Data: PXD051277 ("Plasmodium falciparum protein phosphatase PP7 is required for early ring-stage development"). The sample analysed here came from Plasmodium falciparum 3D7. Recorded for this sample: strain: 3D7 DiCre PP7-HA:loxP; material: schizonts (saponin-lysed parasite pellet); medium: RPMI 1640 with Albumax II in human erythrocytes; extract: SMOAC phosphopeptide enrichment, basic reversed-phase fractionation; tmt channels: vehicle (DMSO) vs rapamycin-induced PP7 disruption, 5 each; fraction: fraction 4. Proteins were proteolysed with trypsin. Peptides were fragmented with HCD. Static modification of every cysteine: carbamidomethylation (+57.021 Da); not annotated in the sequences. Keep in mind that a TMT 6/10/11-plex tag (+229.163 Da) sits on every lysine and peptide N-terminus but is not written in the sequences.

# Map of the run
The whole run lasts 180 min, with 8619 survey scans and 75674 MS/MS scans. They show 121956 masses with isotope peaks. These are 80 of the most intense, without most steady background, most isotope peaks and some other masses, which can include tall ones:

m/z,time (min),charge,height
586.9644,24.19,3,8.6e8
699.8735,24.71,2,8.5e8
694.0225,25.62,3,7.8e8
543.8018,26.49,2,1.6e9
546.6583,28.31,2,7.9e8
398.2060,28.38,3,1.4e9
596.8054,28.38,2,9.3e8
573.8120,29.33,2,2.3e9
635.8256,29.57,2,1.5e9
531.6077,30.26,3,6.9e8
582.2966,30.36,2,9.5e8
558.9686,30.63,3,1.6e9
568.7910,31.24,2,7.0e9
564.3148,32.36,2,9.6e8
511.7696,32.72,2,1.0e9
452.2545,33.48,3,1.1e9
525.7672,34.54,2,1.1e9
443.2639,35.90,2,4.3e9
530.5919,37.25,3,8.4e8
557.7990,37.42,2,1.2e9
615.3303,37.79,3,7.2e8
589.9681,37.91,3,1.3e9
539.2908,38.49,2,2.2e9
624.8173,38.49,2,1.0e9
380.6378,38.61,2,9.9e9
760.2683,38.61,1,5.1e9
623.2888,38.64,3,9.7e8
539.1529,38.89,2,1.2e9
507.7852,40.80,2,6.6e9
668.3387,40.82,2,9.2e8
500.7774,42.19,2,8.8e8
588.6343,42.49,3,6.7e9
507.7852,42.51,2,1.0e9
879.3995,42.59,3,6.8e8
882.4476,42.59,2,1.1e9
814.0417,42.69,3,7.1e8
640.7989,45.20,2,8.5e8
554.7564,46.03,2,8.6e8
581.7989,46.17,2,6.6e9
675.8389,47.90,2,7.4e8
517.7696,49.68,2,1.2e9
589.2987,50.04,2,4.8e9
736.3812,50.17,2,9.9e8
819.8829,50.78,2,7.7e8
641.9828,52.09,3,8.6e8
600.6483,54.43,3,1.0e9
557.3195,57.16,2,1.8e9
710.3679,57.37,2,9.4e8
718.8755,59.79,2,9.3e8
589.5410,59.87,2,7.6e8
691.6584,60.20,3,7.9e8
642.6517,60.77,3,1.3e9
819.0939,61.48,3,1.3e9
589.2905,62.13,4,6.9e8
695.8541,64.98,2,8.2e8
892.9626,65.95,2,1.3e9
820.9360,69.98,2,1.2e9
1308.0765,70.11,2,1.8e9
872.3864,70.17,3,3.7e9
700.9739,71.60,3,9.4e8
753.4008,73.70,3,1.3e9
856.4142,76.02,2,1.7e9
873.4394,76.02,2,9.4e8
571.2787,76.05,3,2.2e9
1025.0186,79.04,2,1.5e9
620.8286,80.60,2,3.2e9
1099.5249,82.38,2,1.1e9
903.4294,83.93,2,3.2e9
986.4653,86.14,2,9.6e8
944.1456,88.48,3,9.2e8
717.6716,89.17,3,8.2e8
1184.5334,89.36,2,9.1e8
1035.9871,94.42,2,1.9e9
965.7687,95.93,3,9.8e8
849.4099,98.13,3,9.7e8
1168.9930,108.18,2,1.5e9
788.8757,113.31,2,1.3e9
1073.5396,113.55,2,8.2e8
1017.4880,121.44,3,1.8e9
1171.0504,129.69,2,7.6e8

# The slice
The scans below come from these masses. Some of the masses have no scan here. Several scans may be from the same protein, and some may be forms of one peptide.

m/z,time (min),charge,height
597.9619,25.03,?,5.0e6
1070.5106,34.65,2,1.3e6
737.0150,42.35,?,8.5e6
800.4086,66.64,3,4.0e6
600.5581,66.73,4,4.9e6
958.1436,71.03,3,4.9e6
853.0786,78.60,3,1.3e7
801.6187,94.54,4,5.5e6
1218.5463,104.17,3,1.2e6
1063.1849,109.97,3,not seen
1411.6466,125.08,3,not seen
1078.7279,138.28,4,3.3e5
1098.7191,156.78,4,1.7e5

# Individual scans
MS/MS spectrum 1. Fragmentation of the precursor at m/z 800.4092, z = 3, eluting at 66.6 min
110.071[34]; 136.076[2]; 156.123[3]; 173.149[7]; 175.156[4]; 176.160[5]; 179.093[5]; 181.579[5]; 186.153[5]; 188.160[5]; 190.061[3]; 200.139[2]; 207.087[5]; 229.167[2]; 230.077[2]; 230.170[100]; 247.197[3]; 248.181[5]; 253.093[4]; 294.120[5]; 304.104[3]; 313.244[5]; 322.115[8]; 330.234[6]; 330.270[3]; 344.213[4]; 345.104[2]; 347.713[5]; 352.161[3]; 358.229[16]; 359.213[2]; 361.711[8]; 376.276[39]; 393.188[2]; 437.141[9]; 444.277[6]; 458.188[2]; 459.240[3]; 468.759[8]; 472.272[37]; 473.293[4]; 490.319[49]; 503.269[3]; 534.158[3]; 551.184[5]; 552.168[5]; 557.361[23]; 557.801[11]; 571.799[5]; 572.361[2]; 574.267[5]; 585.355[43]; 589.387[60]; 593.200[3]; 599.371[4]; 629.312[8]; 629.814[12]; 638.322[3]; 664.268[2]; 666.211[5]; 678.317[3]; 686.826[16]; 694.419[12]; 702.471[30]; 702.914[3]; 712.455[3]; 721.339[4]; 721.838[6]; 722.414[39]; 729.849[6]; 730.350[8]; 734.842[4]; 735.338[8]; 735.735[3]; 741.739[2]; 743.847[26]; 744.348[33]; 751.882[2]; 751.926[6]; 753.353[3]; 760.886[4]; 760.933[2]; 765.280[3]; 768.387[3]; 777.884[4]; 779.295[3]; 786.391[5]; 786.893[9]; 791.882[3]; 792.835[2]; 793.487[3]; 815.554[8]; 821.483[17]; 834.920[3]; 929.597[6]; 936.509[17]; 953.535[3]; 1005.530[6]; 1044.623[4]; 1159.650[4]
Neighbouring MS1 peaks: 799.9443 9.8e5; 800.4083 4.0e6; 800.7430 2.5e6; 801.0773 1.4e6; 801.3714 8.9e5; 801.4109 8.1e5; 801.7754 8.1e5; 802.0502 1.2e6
Best candidate: QNIHVDS[Phospho]HDDNLIVNK
Confidence: secure
Lower-ranked matches: n/a
Identified fragments: 110.071 -> imm. H | 230.077 -> DN internal | 230.170 -> tag ion | 253.093 -> HD internal | 330.234 -> a1 | 345.104 -> DDN internal | 352.161 -> HVD internal | 358.229 -> b1 | 361.711 -> b4(2+) | 376.276 -> y1 | 444.277 -> a2 | 458.188 -> DDNL internal | 468.759 -> b6(2+) | 472.272 -> b2 | 473.293 -> y2-NH3 | 490.319 -> y2 | 503.269 -> b7-H3PO4(2+) | 557.361 -> a3 | 571.799 -> b8-H3PO4(2+) | 572.361 -> y3-NH3 | 585.355 -> b3 | 589.387 -> y3 | 629.312 -> b9-H3PO4(2+) | 629.814 -> b9-H3PO4(2+) M+1 | 686.826 -> b10-H3PO4(2+) | 694.419 -> a4 | 702.471 -> y4 | 722.414 -> b4 | 743.847 -> b11-H3PO4(2+) | 744.348 -> b11-H3PO4(2+) M+1 | 792.835 -> b11(2+) | 793.487 -> a5 | 815.554 -> y5 | 821.483 -> b5 | 929.597 -> y6 | 936.509 -> b6 | 1005.530 -> b7-H3PO4 | 1044.623 -> y7 | 1159.650 -> y8

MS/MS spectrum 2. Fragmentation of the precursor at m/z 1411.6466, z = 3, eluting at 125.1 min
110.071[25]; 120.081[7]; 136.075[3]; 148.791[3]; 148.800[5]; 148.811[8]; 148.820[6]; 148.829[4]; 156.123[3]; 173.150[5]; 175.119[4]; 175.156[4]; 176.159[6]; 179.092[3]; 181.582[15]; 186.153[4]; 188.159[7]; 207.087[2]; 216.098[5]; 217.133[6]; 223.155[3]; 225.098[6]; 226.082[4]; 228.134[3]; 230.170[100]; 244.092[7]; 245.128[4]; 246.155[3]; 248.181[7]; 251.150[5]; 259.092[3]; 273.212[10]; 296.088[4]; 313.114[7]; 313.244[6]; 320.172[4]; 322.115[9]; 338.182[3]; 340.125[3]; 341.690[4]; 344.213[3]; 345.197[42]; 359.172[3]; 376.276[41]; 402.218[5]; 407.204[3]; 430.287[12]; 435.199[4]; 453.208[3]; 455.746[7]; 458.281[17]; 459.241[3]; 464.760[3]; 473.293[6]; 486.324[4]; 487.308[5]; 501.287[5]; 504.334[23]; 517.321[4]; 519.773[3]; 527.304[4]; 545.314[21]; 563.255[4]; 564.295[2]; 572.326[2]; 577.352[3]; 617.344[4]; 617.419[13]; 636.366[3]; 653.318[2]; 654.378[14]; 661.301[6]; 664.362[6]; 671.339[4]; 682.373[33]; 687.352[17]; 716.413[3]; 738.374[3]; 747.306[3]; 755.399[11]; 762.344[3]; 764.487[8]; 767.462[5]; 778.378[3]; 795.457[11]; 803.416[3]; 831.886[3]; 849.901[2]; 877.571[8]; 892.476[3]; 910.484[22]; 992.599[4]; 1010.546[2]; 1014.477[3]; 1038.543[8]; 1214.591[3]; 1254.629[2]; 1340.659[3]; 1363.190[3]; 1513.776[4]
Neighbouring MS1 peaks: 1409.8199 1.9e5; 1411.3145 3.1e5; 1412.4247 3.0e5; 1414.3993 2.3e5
Best candidate: DISHIDQSQSNENPFIHS[Phospho]DIQS[Phospho]DQDDLFIQK as its M+1 isotope
Confidence: outside chance
Lower-ranked matches: DISHIDQS[Phospho]QSNENPFIHS[Phospho]DIQSDQDDLFIQK as its M+1 isotope (outside chance); DISHIDQS[Phospho]QSNENPFIHSDIQS[Phospho]DQDDLFIQK as its M+1 isotope (outside chance); DISHIDQS[Phospho]QS[Phospho]NENPFIHSDIQSDQDDLFIQK as its M+1 isotope (outside chance)
Localization is not certain.
Identified fragments under the best match: 110.071 -> imm. H | 120.081 -> imm. F | 207.087 -> SH-H2O internal | 216.098 -> QS internal | 217.133 -> PF-CO internal | 223.155 -> HI-CO internal | 225.098 -> SH internal | 230.170 -> tag ion | 244.092 -> DQ internal | 245.128 -> PF internal | 251.150 -> HI internal | 320.172 -> ISH-H2O internal | 338.182 -> ISH internal | 341.690 -> b4(2+) | 345.197 -> b1 | 359.172 -> NPF internal | 376.276 -> y1 | 430.287 -> a2 | 453.208 -> SHID internal | 455.746 -> b6(2+) | 458.281 -> b2 | 486.324 -> y2-H2O | 487.308 -> y2-NH3 | 504.334 -> y2 | 517.321 -> a3 | 519.773 -> b7(2+) | 527.304 -> b3-H2O | 545.314 -> b3 | 617.419 -> y3 | 654.378 -> a4 | 664.362 -> b4-H2O | 682.373 -> b4 | 764.487 -> y4 | 767.462 -> a5 | 795.457 -> b5 | 877.571 -> y5 | 892.476 -> b6-H2O | 910.484 -> b6 | 992.599 -> y6 | 1010.546 -> a7 | 1038.543 -> b7 | 1340.659 -> b10

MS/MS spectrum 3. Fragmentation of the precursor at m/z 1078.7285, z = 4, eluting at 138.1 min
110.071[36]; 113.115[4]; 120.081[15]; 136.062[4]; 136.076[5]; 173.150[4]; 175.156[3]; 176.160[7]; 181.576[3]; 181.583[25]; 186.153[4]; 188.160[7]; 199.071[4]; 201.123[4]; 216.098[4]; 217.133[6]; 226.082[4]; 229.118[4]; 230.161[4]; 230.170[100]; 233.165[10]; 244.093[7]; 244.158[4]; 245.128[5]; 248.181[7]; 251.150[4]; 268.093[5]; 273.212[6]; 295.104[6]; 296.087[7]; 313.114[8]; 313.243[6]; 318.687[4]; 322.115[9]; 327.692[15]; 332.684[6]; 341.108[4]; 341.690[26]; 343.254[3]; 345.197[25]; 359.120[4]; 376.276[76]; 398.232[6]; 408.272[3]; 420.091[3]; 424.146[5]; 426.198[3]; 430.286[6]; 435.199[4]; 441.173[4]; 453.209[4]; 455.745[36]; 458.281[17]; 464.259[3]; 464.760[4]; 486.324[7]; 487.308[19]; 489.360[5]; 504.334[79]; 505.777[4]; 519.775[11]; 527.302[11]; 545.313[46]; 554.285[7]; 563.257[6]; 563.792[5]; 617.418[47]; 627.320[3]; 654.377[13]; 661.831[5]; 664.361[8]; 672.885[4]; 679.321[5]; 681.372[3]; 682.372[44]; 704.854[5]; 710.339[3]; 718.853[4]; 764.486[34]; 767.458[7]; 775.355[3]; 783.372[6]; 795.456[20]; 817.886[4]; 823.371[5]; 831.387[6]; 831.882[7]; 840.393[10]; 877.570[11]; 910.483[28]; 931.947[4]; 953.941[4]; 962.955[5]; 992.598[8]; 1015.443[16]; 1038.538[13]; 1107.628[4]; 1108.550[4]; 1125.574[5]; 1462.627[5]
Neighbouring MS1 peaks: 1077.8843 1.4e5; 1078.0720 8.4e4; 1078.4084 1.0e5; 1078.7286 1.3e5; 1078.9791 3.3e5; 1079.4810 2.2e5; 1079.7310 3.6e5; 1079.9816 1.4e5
Best candidate: DISHIDQSQS[Phospho]NENPFIHS[Phospho]DIQS[Phospho]DQDDLFIQK
Confidence: probable
Lower-ranked matches: n/a
Identified fragments: 110.071 -> imm. H | 120.081 -> imm. F | 201.123 -> IS internal | 216.098 -> QS internal | 217.133 -> PF-CO internal | 229.118 -> ID internal | 230.170 -> tag ion | 244.093 -> DQ internal | 244.158 -> y2-NH3(2+) | 245.128 -> PF internal | 251.150 -> HI internal | 332.684 -> b4-H2O(2+) | 341.690 -> b4(2+) | 345.197 -> b1 | 359.120 -> DQD internal | 376.276 -> y1 | 398.232 -> b5(2+) | 420.091 -> HS[Phospho]D internal | 430.286 -> a2 | 453.209 -> SHID internal | 455.745 -> b6(2+) | 458.281 -> b2 | 486.324 -> y2-H2O | 487.308 -> y2-NH3 | 504.334 -> y2 | 519.775 -> b7(2+) | 527.302 -> b3-H2O | 545.313 -> b3 | 554.285 -> b8-H2O(2+) | 617.418 -> y3 | 627.320 -> b9(2+) | 654.377 -> a4 | 661.831 -> b10-H3PO4(2+) | 664.361 -> b4-H2O | 682.372 -> b4 | 718.853 -> b11-H3PO4(2+) | 764.486 -> y4 | 767.458 -> a5 | 783.372 -> b12-H3PO4(2+) | 795.456 -> b5 | 840.393 -> b13-H3PO4(2+) | 877.570 -> y5 | 910.483 -> b6 | 992.598 -> y6 | 1038.538 -> b7 | 1107.628 -> y7 | 1108.550 -> b8-NH3 | 1125.574 -> b8

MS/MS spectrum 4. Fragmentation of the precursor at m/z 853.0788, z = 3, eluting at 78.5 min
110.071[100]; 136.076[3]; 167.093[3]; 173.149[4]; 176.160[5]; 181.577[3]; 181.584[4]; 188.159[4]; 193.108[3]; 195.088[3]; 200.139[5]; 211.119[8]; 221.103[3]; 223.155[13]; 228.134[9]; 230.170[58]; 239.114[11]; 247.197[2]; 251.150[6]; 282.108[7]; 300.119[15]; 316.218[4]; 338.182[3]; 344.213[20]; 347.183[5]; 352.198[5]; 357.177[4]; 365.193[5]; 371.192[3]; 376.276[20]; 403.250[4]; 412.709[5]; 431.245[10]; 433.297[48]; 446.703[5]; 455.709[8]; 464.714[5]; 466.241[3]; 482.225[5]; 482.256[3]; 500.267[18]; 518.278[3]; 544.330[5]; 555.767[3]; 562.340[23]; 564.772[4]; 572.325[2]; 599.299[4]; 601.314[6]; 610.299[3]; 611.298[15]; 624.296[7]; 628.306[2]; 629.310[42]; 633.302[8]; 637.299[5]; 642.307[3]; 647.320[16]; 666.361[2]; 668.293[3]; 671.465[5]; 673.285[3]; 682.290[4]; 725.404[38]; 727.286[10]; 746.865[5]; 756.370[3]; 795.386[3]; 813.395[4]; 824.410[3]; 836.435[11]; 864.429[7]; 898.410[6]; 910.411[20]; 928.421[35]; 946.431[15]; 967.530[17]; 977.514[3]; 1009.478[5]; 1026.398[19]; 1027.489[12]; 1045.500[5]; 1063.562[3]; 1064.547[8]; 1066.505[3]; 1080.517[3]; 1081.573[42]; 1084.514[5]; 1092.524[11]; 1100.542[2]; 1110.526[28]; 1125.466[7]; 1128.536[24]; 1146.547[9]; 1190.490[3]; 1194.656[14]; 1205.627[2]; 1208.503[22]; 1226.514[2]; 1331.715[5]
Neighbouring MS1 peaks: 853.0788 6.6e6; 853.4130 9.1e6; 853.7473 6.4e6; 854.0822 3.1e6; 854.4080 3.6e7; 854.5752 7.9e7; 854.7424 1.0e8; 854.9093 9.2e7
Best candidate: NSSEPS[Phospho]DVTHINIEYEGK
Confidence: favoured
Lower-ranked matches: NSS[Phospho]EPSDVTHINIEYEGK (outside chance)
Localization is not certain.
Identified fragments under the best match: 110.071 -> imm. H | 136.076 -> imm. Y | 200.139 -> IN-CO internal | 211.119 -> TH-CO internal | 221.103 -> TH-H2O internal | 223.155 -> HI-CO internal | 228.134 -> IN internal | 230.170 -> tag ion | 239.114 -> TH internal | 251.150 -> HI internal | 316.218 -> a1 | 338.182 -> VTH internal | 344.213 -> b1 | 352.198 -> THI internal | 357.177 -> NIE internal | 365.193 -> HIN internal | 376.276 -> y1 | 403.250 -> a2 | 431.245 -> b2 | 433.297 -> y2 | 466.241 -> THIN internal | 500.267 -> b3-H2O | 518.278 -> b3 | 544.330 -> y3-H2O | 562.340 -> y3 | 629.310 -> b4-H2O | 633.302 -> b10-H3PO4(2+) | 647.320 -> b4 | 666.361 -> y9(2+) | 673.285 -> b10-H2O(2+) | 682.290 -> b10(2+) | 725.404 -> y4 | 746.865 -> b12-H3PO4(2+) | 813.395 -> b6-H3PO4 | 836.435 -> y5-H2O | 928.421 -> b7-H3PO4 | 967.530 -> y6 | 1026.398 -> b7 | 1027.489 -> b8-H3PO4 | 1063.562 -> y7-H2O | 1064.547 -> y7-NH3 | 1081.573 -> y7 | 1125.466 -> b8 | 1128.536 -> b9-H3PO4 | 1194.656 -> y8 | 1208.503 -> b9-H2O | 1226.514 -> b9 | 1331.715 -> y9

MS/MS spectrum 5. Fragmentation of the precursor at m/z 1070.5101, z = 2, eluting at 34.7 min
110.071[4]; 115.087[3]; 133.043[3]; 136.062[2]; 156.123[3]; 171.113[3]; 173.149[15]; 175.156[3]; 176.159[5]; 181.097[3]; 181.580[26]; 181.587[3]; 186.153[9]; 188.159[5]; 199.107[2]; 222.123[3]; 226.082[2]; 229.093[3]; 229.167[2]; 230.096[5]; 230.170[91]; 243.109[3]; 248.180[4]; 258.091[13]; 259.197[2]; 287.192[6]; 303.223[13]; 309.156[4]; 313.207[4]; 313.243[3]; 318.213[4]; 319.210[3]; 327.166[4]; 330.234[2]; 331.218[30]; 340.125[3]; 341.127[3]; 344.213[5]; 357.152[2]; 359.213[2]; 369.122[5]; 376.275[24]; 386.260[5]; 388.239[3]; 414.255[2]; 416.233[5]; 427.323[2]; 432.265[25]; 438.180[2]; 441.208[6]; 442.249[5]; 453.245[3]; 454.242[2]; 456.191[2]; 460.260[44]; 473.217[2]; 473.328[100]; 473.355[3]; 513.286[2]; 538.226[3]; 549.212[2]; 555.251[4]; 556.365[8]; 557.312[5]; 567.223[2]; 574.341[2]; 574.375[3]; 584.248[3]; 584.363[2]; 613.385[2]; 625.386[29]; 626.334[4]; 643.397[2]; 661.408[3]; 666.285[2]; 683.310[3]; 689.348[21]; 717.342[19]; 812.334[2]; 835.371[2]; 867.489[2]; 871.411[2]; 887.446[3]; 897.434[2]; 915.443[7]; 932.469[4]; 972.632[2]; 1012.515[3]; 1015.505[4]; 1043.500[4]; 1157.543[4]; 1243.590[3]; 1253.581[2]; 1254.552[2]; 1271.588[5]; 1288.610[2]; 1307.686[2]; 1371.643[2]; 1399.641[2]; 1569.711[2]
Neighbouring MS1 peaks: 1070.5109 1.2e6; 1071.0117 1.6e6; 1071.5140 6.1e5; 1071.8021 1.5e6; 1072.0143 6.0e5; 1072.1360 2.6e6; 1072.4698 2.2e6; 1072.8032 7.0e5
Best candidate: TEPCPTQNNQS[Phospho]TPK
Confidence: favoured
Lower-ranked matches: TEPCPTQNNQST[Phospho]PK (outside chance)
Localization is not certain.
Identified fragments under the best match: 133.043 -> imm. C(cam) | 171.113 -> PT-CO internal | 181.097 -> PT-H2O internal | 199.107 -> PT internal | 229.093 -> NN internal | 230.096 -> PC-CO internal | 230.170 -> tag ion | 243.109 -> QN internal | 258.091 -> PC internal | 303.223 -> a1 | 309.156 -> PTQ-H2O internal | 327.166 -> PTQ internal | 331.218 -> b1 | 357.152 -> QNN internal | 376.275 -> y1 | 432.265 -> a2 | 441.208 -> PTQN internal | 442.249 -> b2-H2O | 456.191 -> PCPT internal | 460.260 -> b2 | 473.328 -> y2 | 555.251 -> PTQNN internal | 556.365 -> y3-H2O | 557.312 -> b3 | 574.375 -> y3 | 584.248 -> PCPTQ internal | 643.397 -> y4-H3PO4 | 683.310 -> PTQNNQ internal | 689.348 -> a4 | 717.342 -> b4 | 887.446 -> a6 | 897.434 -> b6-H2O | 915.443 -> b6 | 1015.505 -> a7 | 1043.500 -> b7 | 1157.543 -> b8 | 1243.590 -> a9 | 1253.581 -> b9-H2O | 1254.552 -> b9-NH3 | 1271.588 -> b9 | 1371.643 -> a10 | 1399.641 -> b10 | 1569.711 -> b12-H3PO4

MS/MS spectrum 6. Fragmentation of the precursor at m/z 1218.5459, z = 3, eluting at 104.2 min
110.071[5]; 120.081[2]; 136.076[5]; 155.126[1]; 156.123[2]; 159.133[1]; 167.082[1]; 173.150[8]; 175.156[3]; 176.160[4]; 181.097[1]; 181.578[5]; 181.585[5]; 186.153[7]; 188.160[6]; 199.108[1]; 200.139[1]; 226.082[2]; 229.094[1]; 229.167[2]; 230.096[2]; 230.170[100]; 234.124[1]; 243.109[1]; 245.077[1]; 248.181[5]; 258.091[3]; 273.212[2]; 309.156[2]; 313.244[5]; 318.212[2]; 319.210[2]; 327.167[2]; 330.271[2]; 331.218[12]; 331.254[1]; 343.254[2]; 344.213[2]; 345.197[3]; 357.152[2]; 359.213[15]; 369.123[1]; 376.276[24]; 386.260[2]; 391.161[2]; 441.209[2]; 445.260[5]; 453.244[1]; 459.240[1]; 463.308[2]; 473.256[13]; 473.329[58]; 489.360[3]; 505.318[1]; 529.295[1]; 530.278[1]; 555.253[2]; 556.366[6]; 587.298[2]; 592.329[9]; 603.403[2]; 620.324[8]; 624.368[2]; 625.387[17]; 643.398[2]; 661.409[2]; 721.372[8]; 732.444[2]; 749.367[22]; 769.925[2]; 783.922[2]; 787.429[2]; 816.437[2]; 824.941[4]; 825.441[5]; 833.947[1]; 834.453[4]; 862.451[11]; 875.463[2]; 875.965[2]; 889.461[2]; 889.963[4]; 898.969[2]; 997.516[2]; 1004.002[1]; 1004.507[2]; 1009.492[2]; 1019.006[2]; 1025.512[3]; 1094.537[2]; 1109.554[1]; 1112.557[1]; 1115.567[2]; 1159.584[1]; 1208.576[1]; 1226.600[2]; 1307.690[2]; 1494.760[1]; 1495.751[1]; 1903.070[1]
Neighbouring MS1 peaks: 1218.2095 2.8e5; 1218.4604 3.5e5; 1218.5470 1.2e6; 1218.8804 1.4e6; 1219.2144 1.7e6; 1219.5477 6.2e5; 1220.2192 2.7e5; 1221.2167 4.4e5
Best candidate: ENFELYSNKT[Phospho]EPCPT[Phospho]QNNQST[Phospho]PK
Confidence: favoured
Lower-ranked matches: ENFELYS[Phospho]NKTEPCPT[Phospho]QNNQST[Phospho]PK (outside chance); ENFELYSNKT[Phospho]EPCPT[Phospho]QNNQS[Phospho]TPK (outside chance); ENFELYSNKT[Phospho]EPCPTQNNQS[Phospho]T[Phospho]PK (outside chance)
Localization is not certain.
Identified fragments under the best match: 120.081 -> imm. F | 136.076 -> imm. Y | 230.170 -> tag ion | 331.218 -> a1 | 357.152 -> QNN internal | 359.213 -> b1 | 376.276 -> y1 | 391.161 -> NFE internal | 445.260 -> a2 | 473.256 -> b2 | 473.329 -> y2 | 556.366 -> y3-H3PO4 | 592.329 -> a3 | 620.324 -> b3 | 643.398 -> y4-H3PO4 | 721.372 -> a4 | 749.367 -> b4 | 783.922 -> b9-NH3(2+) | 833.947 -> b10-H3PO4(2+) | 834.453 -> a5 | 862.451 -> b5 | 997.516 -> a6 | 1025.512 -> b6 | 1094.537 -> b7-H2O | 1208.576 -> b8-H2O | 1226.600 -> b8

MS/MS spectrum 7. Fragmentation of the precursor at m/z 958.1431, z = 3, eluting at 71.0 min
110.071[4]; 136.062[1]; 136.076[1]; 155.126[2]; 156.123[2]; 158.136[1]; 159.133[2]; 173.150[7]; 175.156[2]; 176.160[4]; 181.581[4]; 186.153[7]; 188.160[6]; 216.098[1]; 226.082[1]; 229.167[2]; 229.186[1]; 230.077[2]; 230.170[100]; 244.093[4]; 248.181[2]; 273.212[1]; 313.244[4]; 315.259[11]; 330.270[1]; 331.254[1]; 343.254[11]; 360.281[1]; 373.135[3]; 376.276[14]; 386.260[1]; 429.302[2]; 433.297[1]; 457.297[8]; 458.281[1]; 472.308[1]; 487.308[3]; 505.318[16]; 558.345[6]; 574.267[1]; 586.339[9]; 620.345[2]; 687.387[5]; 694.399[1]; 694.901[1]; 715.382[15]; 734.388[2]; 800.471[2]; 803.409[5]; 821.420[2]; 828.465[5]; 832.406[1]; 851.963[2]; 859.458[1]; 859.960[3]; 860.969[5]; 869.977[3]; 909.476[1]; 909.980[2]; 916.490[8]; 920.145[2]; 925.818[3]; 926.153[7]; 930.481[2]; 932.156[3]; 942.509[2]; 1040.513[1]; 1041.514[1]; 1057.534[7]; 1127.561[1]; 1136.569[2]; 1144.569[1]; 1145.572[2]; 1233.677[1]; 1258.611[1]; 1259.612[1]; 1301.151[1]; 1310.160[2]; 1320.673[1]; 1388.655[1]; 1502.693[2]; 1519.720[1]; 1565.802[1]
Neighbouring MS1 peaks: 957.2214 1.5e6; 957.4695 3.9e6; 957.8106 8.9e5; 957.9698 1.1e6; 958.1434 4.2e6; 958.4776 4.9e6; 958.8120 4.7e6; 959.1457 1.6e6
Best candidate: LNEEINDSNENKLS[Phospho]NDEK
Confidence: secure
Lower-ranked matches: n/a
Identified fragments: 230.170 -> tag ion | 315.259 -> a1 | 343.254 -> b1 | 373.135 -> NEE internal | 376.276 -> y1 | 429.302 -> a2 | 457.297 -> b2 | 487.308 -> y2-H2O | 505.318 -> y2 | 558.345 -> a3 | 586.339 -> b3 | 620.345 -> y3 | 687.387 -> a4 | 694.399 -> y8-H3PO4(2+) | 694.901 -> y8-H3PO4(2+) M+1 | 715.382 -> b4 | 734.388 -> y4 | 800.471 -> a5 | 803.409 -> y5-H3PO4 | 828.465 -> b5 | 859.458 -> y11-H3PO4(2+) | 859.960 -> y11-H3PO4(2+) M+1 | 916.490 -> y6-H3PO4 | 942.509 -> b6 | 1040.513 -> b7-NH3 | 1041.514 -> b7-NH3 M+1 | 1057.534 -> b7 | 1144.569 -> b8 | 1258.611 -> b9 | 1259.612 -> b9 M+1

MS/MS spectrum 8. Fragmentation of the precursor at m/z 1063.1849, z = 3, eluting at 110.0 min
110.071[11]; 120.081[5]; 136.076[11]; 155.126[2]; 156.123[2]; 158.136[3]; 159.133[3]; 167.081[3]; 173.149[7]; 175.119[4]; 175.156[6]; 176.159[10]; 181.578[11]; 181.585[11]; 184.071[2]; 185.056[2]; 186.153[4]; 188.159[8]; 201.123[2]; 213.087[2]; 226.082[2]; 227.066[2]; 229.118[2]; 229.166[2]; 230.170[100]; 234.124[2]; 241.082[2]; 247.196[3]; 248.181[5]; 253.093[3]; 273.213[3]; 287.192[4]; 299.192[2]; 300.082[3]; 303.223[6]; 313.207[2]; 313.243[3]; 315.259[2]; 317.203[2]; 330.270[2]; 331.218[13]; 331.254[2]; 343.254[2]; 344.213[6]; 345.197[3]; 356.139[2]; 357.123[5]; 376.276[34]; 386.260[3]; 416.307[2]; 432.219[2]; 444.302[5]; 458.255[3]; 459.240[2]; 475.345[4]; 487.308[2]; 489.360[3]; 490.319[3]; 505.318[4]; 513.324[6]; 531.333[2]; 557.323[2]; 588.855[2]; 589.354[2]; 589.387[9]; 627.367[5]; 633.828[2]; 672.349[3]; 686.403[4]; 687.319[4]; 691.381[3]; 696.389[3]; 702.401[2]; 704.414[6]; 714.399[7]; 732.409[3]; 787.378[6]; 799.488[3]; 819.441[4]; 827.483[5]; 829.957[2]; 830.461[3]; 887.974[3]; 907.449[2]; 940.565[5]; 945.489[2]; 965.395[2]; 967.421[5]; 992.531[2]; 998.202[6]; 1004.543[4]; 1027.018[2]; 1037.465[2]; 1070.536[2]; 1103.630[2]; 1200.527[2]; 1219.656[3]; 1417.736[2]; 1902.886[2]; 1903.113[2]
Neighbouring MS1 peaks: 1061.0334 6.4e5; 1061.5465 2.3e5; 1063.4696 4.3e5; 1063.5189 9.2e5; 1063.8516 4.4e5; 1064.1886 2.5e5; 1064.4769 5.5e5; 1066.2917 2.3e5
Best candidate: TLSNS[Phospho]ILYDDS[Phospho]GNEIKDDNVK
Confidence: uncertain
Lower-ranked matches: TLS[Phospho]NSILYDDS[Phospho]GNEIKDDNVK (outside chance)
Localization is not certain.
Identified fragments under the best match: 136.076 -> imm. Y | 230.170 -> tag ion | 303.223 -> a1 | 331.218 -> b1 | 376.276 -> y1 | 416.307 -> a2 | 444.302 -> b2 | 475.345 -> y2 | 513.324 -> b3-H2O | 531.333 -> b3 | 588.855 -> y6(2+) | 589.354 -> y6(2+) M+1 | 589.387 -> y3 | 627.367 -> b4-H2O | 686.403 -> y4-H2O | 704.414 -> y4 | 714.399 -> b5-H3PO4 | 819.441 -> y5 | 827.483 -> b6-H3PO4 | 829.957 -> y11-H3PO4(2+) | 830.461 -> y11-H3PO4(2+) M+1 | 907.449 -> b6-H2O | 940.565 -> b7-H3PO4 | 1103.630 -> b8-H3PO4

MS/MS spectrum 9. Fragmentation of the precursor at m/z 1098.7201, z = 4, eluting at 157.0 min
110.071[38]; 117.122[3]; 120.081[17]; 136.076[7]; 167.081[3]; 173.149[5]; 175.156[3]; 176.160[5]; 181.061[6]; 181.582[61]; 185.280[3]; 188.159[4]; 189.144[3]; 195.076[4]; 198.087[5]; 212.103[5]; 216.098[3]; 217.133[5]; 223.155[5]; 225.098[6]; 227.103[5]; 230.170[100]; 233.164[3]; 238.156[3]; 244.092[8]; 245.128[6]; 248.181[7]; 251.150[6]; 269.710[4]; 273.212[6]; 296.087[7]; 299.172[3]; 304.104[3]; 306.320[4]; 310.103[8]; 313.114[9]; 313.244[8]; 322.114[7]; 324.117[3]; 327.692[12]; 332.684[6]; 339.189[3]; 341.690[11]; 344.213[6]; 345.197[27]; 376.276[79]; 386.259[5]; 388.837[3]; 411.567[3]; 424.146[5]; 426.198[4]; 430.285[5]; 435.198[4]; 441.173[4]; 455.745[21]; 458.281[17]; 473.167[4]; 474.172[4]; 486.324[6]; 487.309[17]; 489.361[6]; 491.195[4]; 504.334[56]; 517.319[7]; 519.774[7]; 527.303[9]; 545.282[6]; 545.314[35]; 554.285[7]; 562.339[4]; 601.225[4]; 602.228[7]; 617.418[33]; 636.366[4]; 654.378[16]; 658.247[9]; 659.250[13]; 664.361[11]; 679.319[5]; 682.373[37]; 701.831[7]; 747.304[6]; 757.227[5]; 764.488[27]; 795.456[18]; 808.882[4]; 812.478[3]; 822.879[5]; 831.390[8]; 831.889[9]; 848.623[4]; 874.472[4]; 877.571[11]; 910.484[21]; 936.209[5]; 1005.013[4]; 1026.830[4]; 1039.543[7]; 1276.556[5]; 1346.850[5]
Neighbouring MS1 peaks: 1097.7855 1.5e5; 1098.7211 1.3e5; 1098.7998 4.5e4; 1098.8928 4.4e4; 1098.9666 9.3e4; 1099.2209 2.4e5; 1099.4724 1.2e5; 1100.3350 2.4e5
Against scan 3, this peptide measures about 79.97 Da heavier. Shared peaks include scan 3's b6, b6(2+), b7(2+), y1, y2, y3, y4 and y5.
Best candidate: DISHIDQS[Phospho]QS[Phospho]NENPFIHS[Phospho]DIQS[Phospho]DQDDLFIQK
Confidence: probable
Lower-ranked matches: n/a
Identified fragments: 110.071 -> imm. H | 120.081 -> imm. F | 212.103 -> NP internal | 216.098 -> DQ-CO internal | 217.133 -> PF-CO internal | 223.155 -> HI-CO internal | 225.098 -> SH internal | 230.170 -> tag ion | 244.092 -> DQ internal | 245.128 -> PF internal | 251.150 -> HI internal | 332.684 -> b4-H2O(2+) | 341.690 -> b4(2+) | 345.197 -> b1 | 376.276 -> y1 | 430.285 -> a2 | 455.745 -> b6(2+) | 458.281 -> b2 | 486.324 -> y2-H2O | 487.309 -> y2-NH3 | 504.334 -> y2 | 517.319 -> a3 | 519.774 -> b7(2+) | 527.303 -> b3-H2O | 545.314 -> b3 | 554.285 -> b8-H3PO4(2+) | 617.418 -> y3 | 654.378 -> a4 | 664.361 -> b4-H2O | 682.373 -> b4 | 764.488 -> y4 | 795.456 -> b5 | 877.571 -> y5 | 910.484 -> b6

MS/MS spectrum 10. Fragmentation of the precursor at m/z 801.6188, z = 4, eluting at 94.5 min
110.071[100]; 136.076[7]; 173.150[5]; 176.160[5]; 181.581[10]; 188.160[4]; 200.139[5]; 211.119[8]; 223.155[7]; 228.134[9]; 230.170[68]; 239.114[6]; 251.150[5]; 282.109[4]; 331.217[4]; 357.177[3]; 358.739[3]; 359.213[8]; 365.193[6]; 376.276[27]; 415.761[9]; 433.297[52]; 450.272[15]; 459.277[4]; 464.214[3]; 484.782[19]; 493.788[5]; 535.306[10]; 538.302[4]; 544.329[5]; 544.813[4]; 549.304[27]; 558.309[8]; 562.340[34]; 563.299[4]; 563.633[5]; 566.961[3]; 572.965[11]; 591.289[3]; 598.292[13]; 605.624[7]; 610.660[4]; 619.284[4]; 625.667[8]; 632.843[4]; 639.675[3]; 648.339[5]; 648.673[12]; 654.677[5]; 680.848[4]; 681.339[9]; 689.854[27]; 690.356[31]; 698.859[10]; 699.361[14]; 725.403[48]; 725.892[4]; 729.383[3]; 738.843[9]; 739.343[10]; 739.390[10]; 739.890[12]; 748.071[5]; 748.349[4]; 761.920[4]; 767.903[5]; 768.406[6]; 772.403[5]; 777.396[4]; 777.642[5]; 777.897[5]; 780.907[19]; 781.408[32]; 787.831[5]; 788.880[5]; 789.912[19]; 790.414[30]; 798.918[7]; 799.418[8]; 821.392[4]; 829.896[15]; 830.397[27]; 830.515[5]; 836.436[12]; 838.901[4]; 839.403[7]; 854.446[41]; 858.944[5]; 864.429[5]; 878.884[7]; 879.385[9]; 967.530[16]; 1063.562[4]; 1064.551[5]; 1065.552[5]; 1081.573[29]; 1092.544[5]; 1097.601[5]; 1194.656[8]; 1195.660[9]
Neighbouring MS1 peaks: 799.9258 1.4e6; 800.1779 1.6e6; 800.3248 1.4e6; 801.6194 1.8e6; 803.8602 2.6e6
Best candidate: EKNS[Phospho]S[Phospho]EPS[Phospho]DVTHINIEYEGK
Confidence: favoured
Lower-ranked matches: EKNSS[Phospho]EPS[Phospho]DVT[Phospho]HINIEYEGK (outside chance); EKNS[Phospho]SEPS[Phospho]DVT[Phospho]HINIEYEGK (outside chance)
Localization is not certain.
Identified fragments under the best match: 110.071 -> imm. H | 136.076 -> imm. Y | 230.170 -> tag ion | 331.217 -> a1 | 357.177 -> NIE internal | 358.739 -> b2(2+) | 359.213 -> b1 | 365.193 -> HIN internal | 376.276 -> y1 | 415.761 -> b3(2+) | 433.297 -> y2 | 450.272 -> b4-H3PO4(2+) | 544.329 -> y3-H2O | 562.340 -> y3 | 598.292 -> b6-H3PO4(2+) | 725.403 -> y4 | 787.831 -> b9-H3PO4(2+) | 830.515 -> b3 | 836.436 -> y5-H2O | 854.446 -> y5 | 967.530 -> y6 | 1063.562 -> y7-H2O | 1064.551 -> y7-NH3 | 1065.552 -> y7-NH3 M+1 | 1081.573 -> y7 | 1194.656 -> y8 | 1195.660 -> y8 M+1

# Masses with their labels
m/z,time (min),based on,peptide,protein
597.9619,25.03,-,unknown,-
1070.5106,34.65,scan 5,TEPCPTQNNQS[Phospho]TPK (site uncertain),"RING zinc finger protein, putative (Q8IDY8)"
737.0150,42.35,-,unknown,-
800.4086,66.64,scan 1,QNIHVDS[Phospho]HDDNLIVNK,"AP2 domain transcription factor, putative (Q8IAM1)"
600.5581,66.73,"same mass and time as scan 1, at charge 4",QNIHVDS[Phospho]HDDNLIVNK,"AP2 domain transcription factor, putative (Q8IAM1)"
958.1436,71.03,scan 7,LNEEINDSNENKLS[Phospho]NDEK,"RING zinc finger protein, putative (Q8IDY8)"
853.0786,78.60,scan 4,NSSEPS[Phospho]DVTHINIEYEGK (site uncertain),"AP2 domain transcription factor, putative (Q8IAM1)"
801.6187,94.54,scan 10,EKNS[Phospho]S[Phospho]EPS[Phospho]DVTHINIEYEGK (site uncertain),"AP2 domain transcription factor, putative (Q8IAM1)"
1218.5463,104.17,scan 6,ENFELYSNKT[Phospho]EPCPT[Phospho]QNNQST[Phospho]PK (site uncertain),"RING zinc finger protein, putative (Q8IDY8)"
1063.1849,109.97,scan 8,TLSNS[Phospho]ILYDDS[Phospho]GNEIKDDNVK (site uncertain),ATP-dependent RNA helicase (C6S3H8)
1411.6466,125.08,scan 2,DISHIDQSQSNENPFIHS[Phospho]DIQS[Phospho]DQDDLFIQK as its M+1 isotope (only a guess),"ATP-dependent RNA helicase (C6S3H8), if the peptide is right"
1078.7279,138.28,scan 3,DISHIDQSQS[Phospho]NENPFIHS[Phospho]DIQS[Phospho]DQDDLFIQK,ATP-dependent RNA helicase (C6S3H8)
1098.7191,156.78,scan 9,DISHIDQS[Phospho]QS[Phospho]NENPFIHS[Phospho]DIQS[Phospho]DQDDLFIQK,ATP-dependent RNA helicase (C6S3H8)

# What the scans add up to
- Scans 1, 4 and 10: 3 peptides of AP2 domain transcription factor, putative (PF3D7_0802100, Q8IAM1). These scans cover residues 389-408 and 2465-2480 of its 2577 residues.
- Scans 3, 8 and 9: 2 peptides of ATP-dependent RNA helicase (PF3D7_1418900, C6S3H8). These scans cover residues 659-689 and 715-735 of its 876 residues. Scan 2 may belong here too.
- Scans 5, 6 and 7: 3 peptides of RING zinc finger protein, putative (PF3D7_1334000, Q8IDY8). These scans cover residues 246-263 and 381-403 of its 445 residues.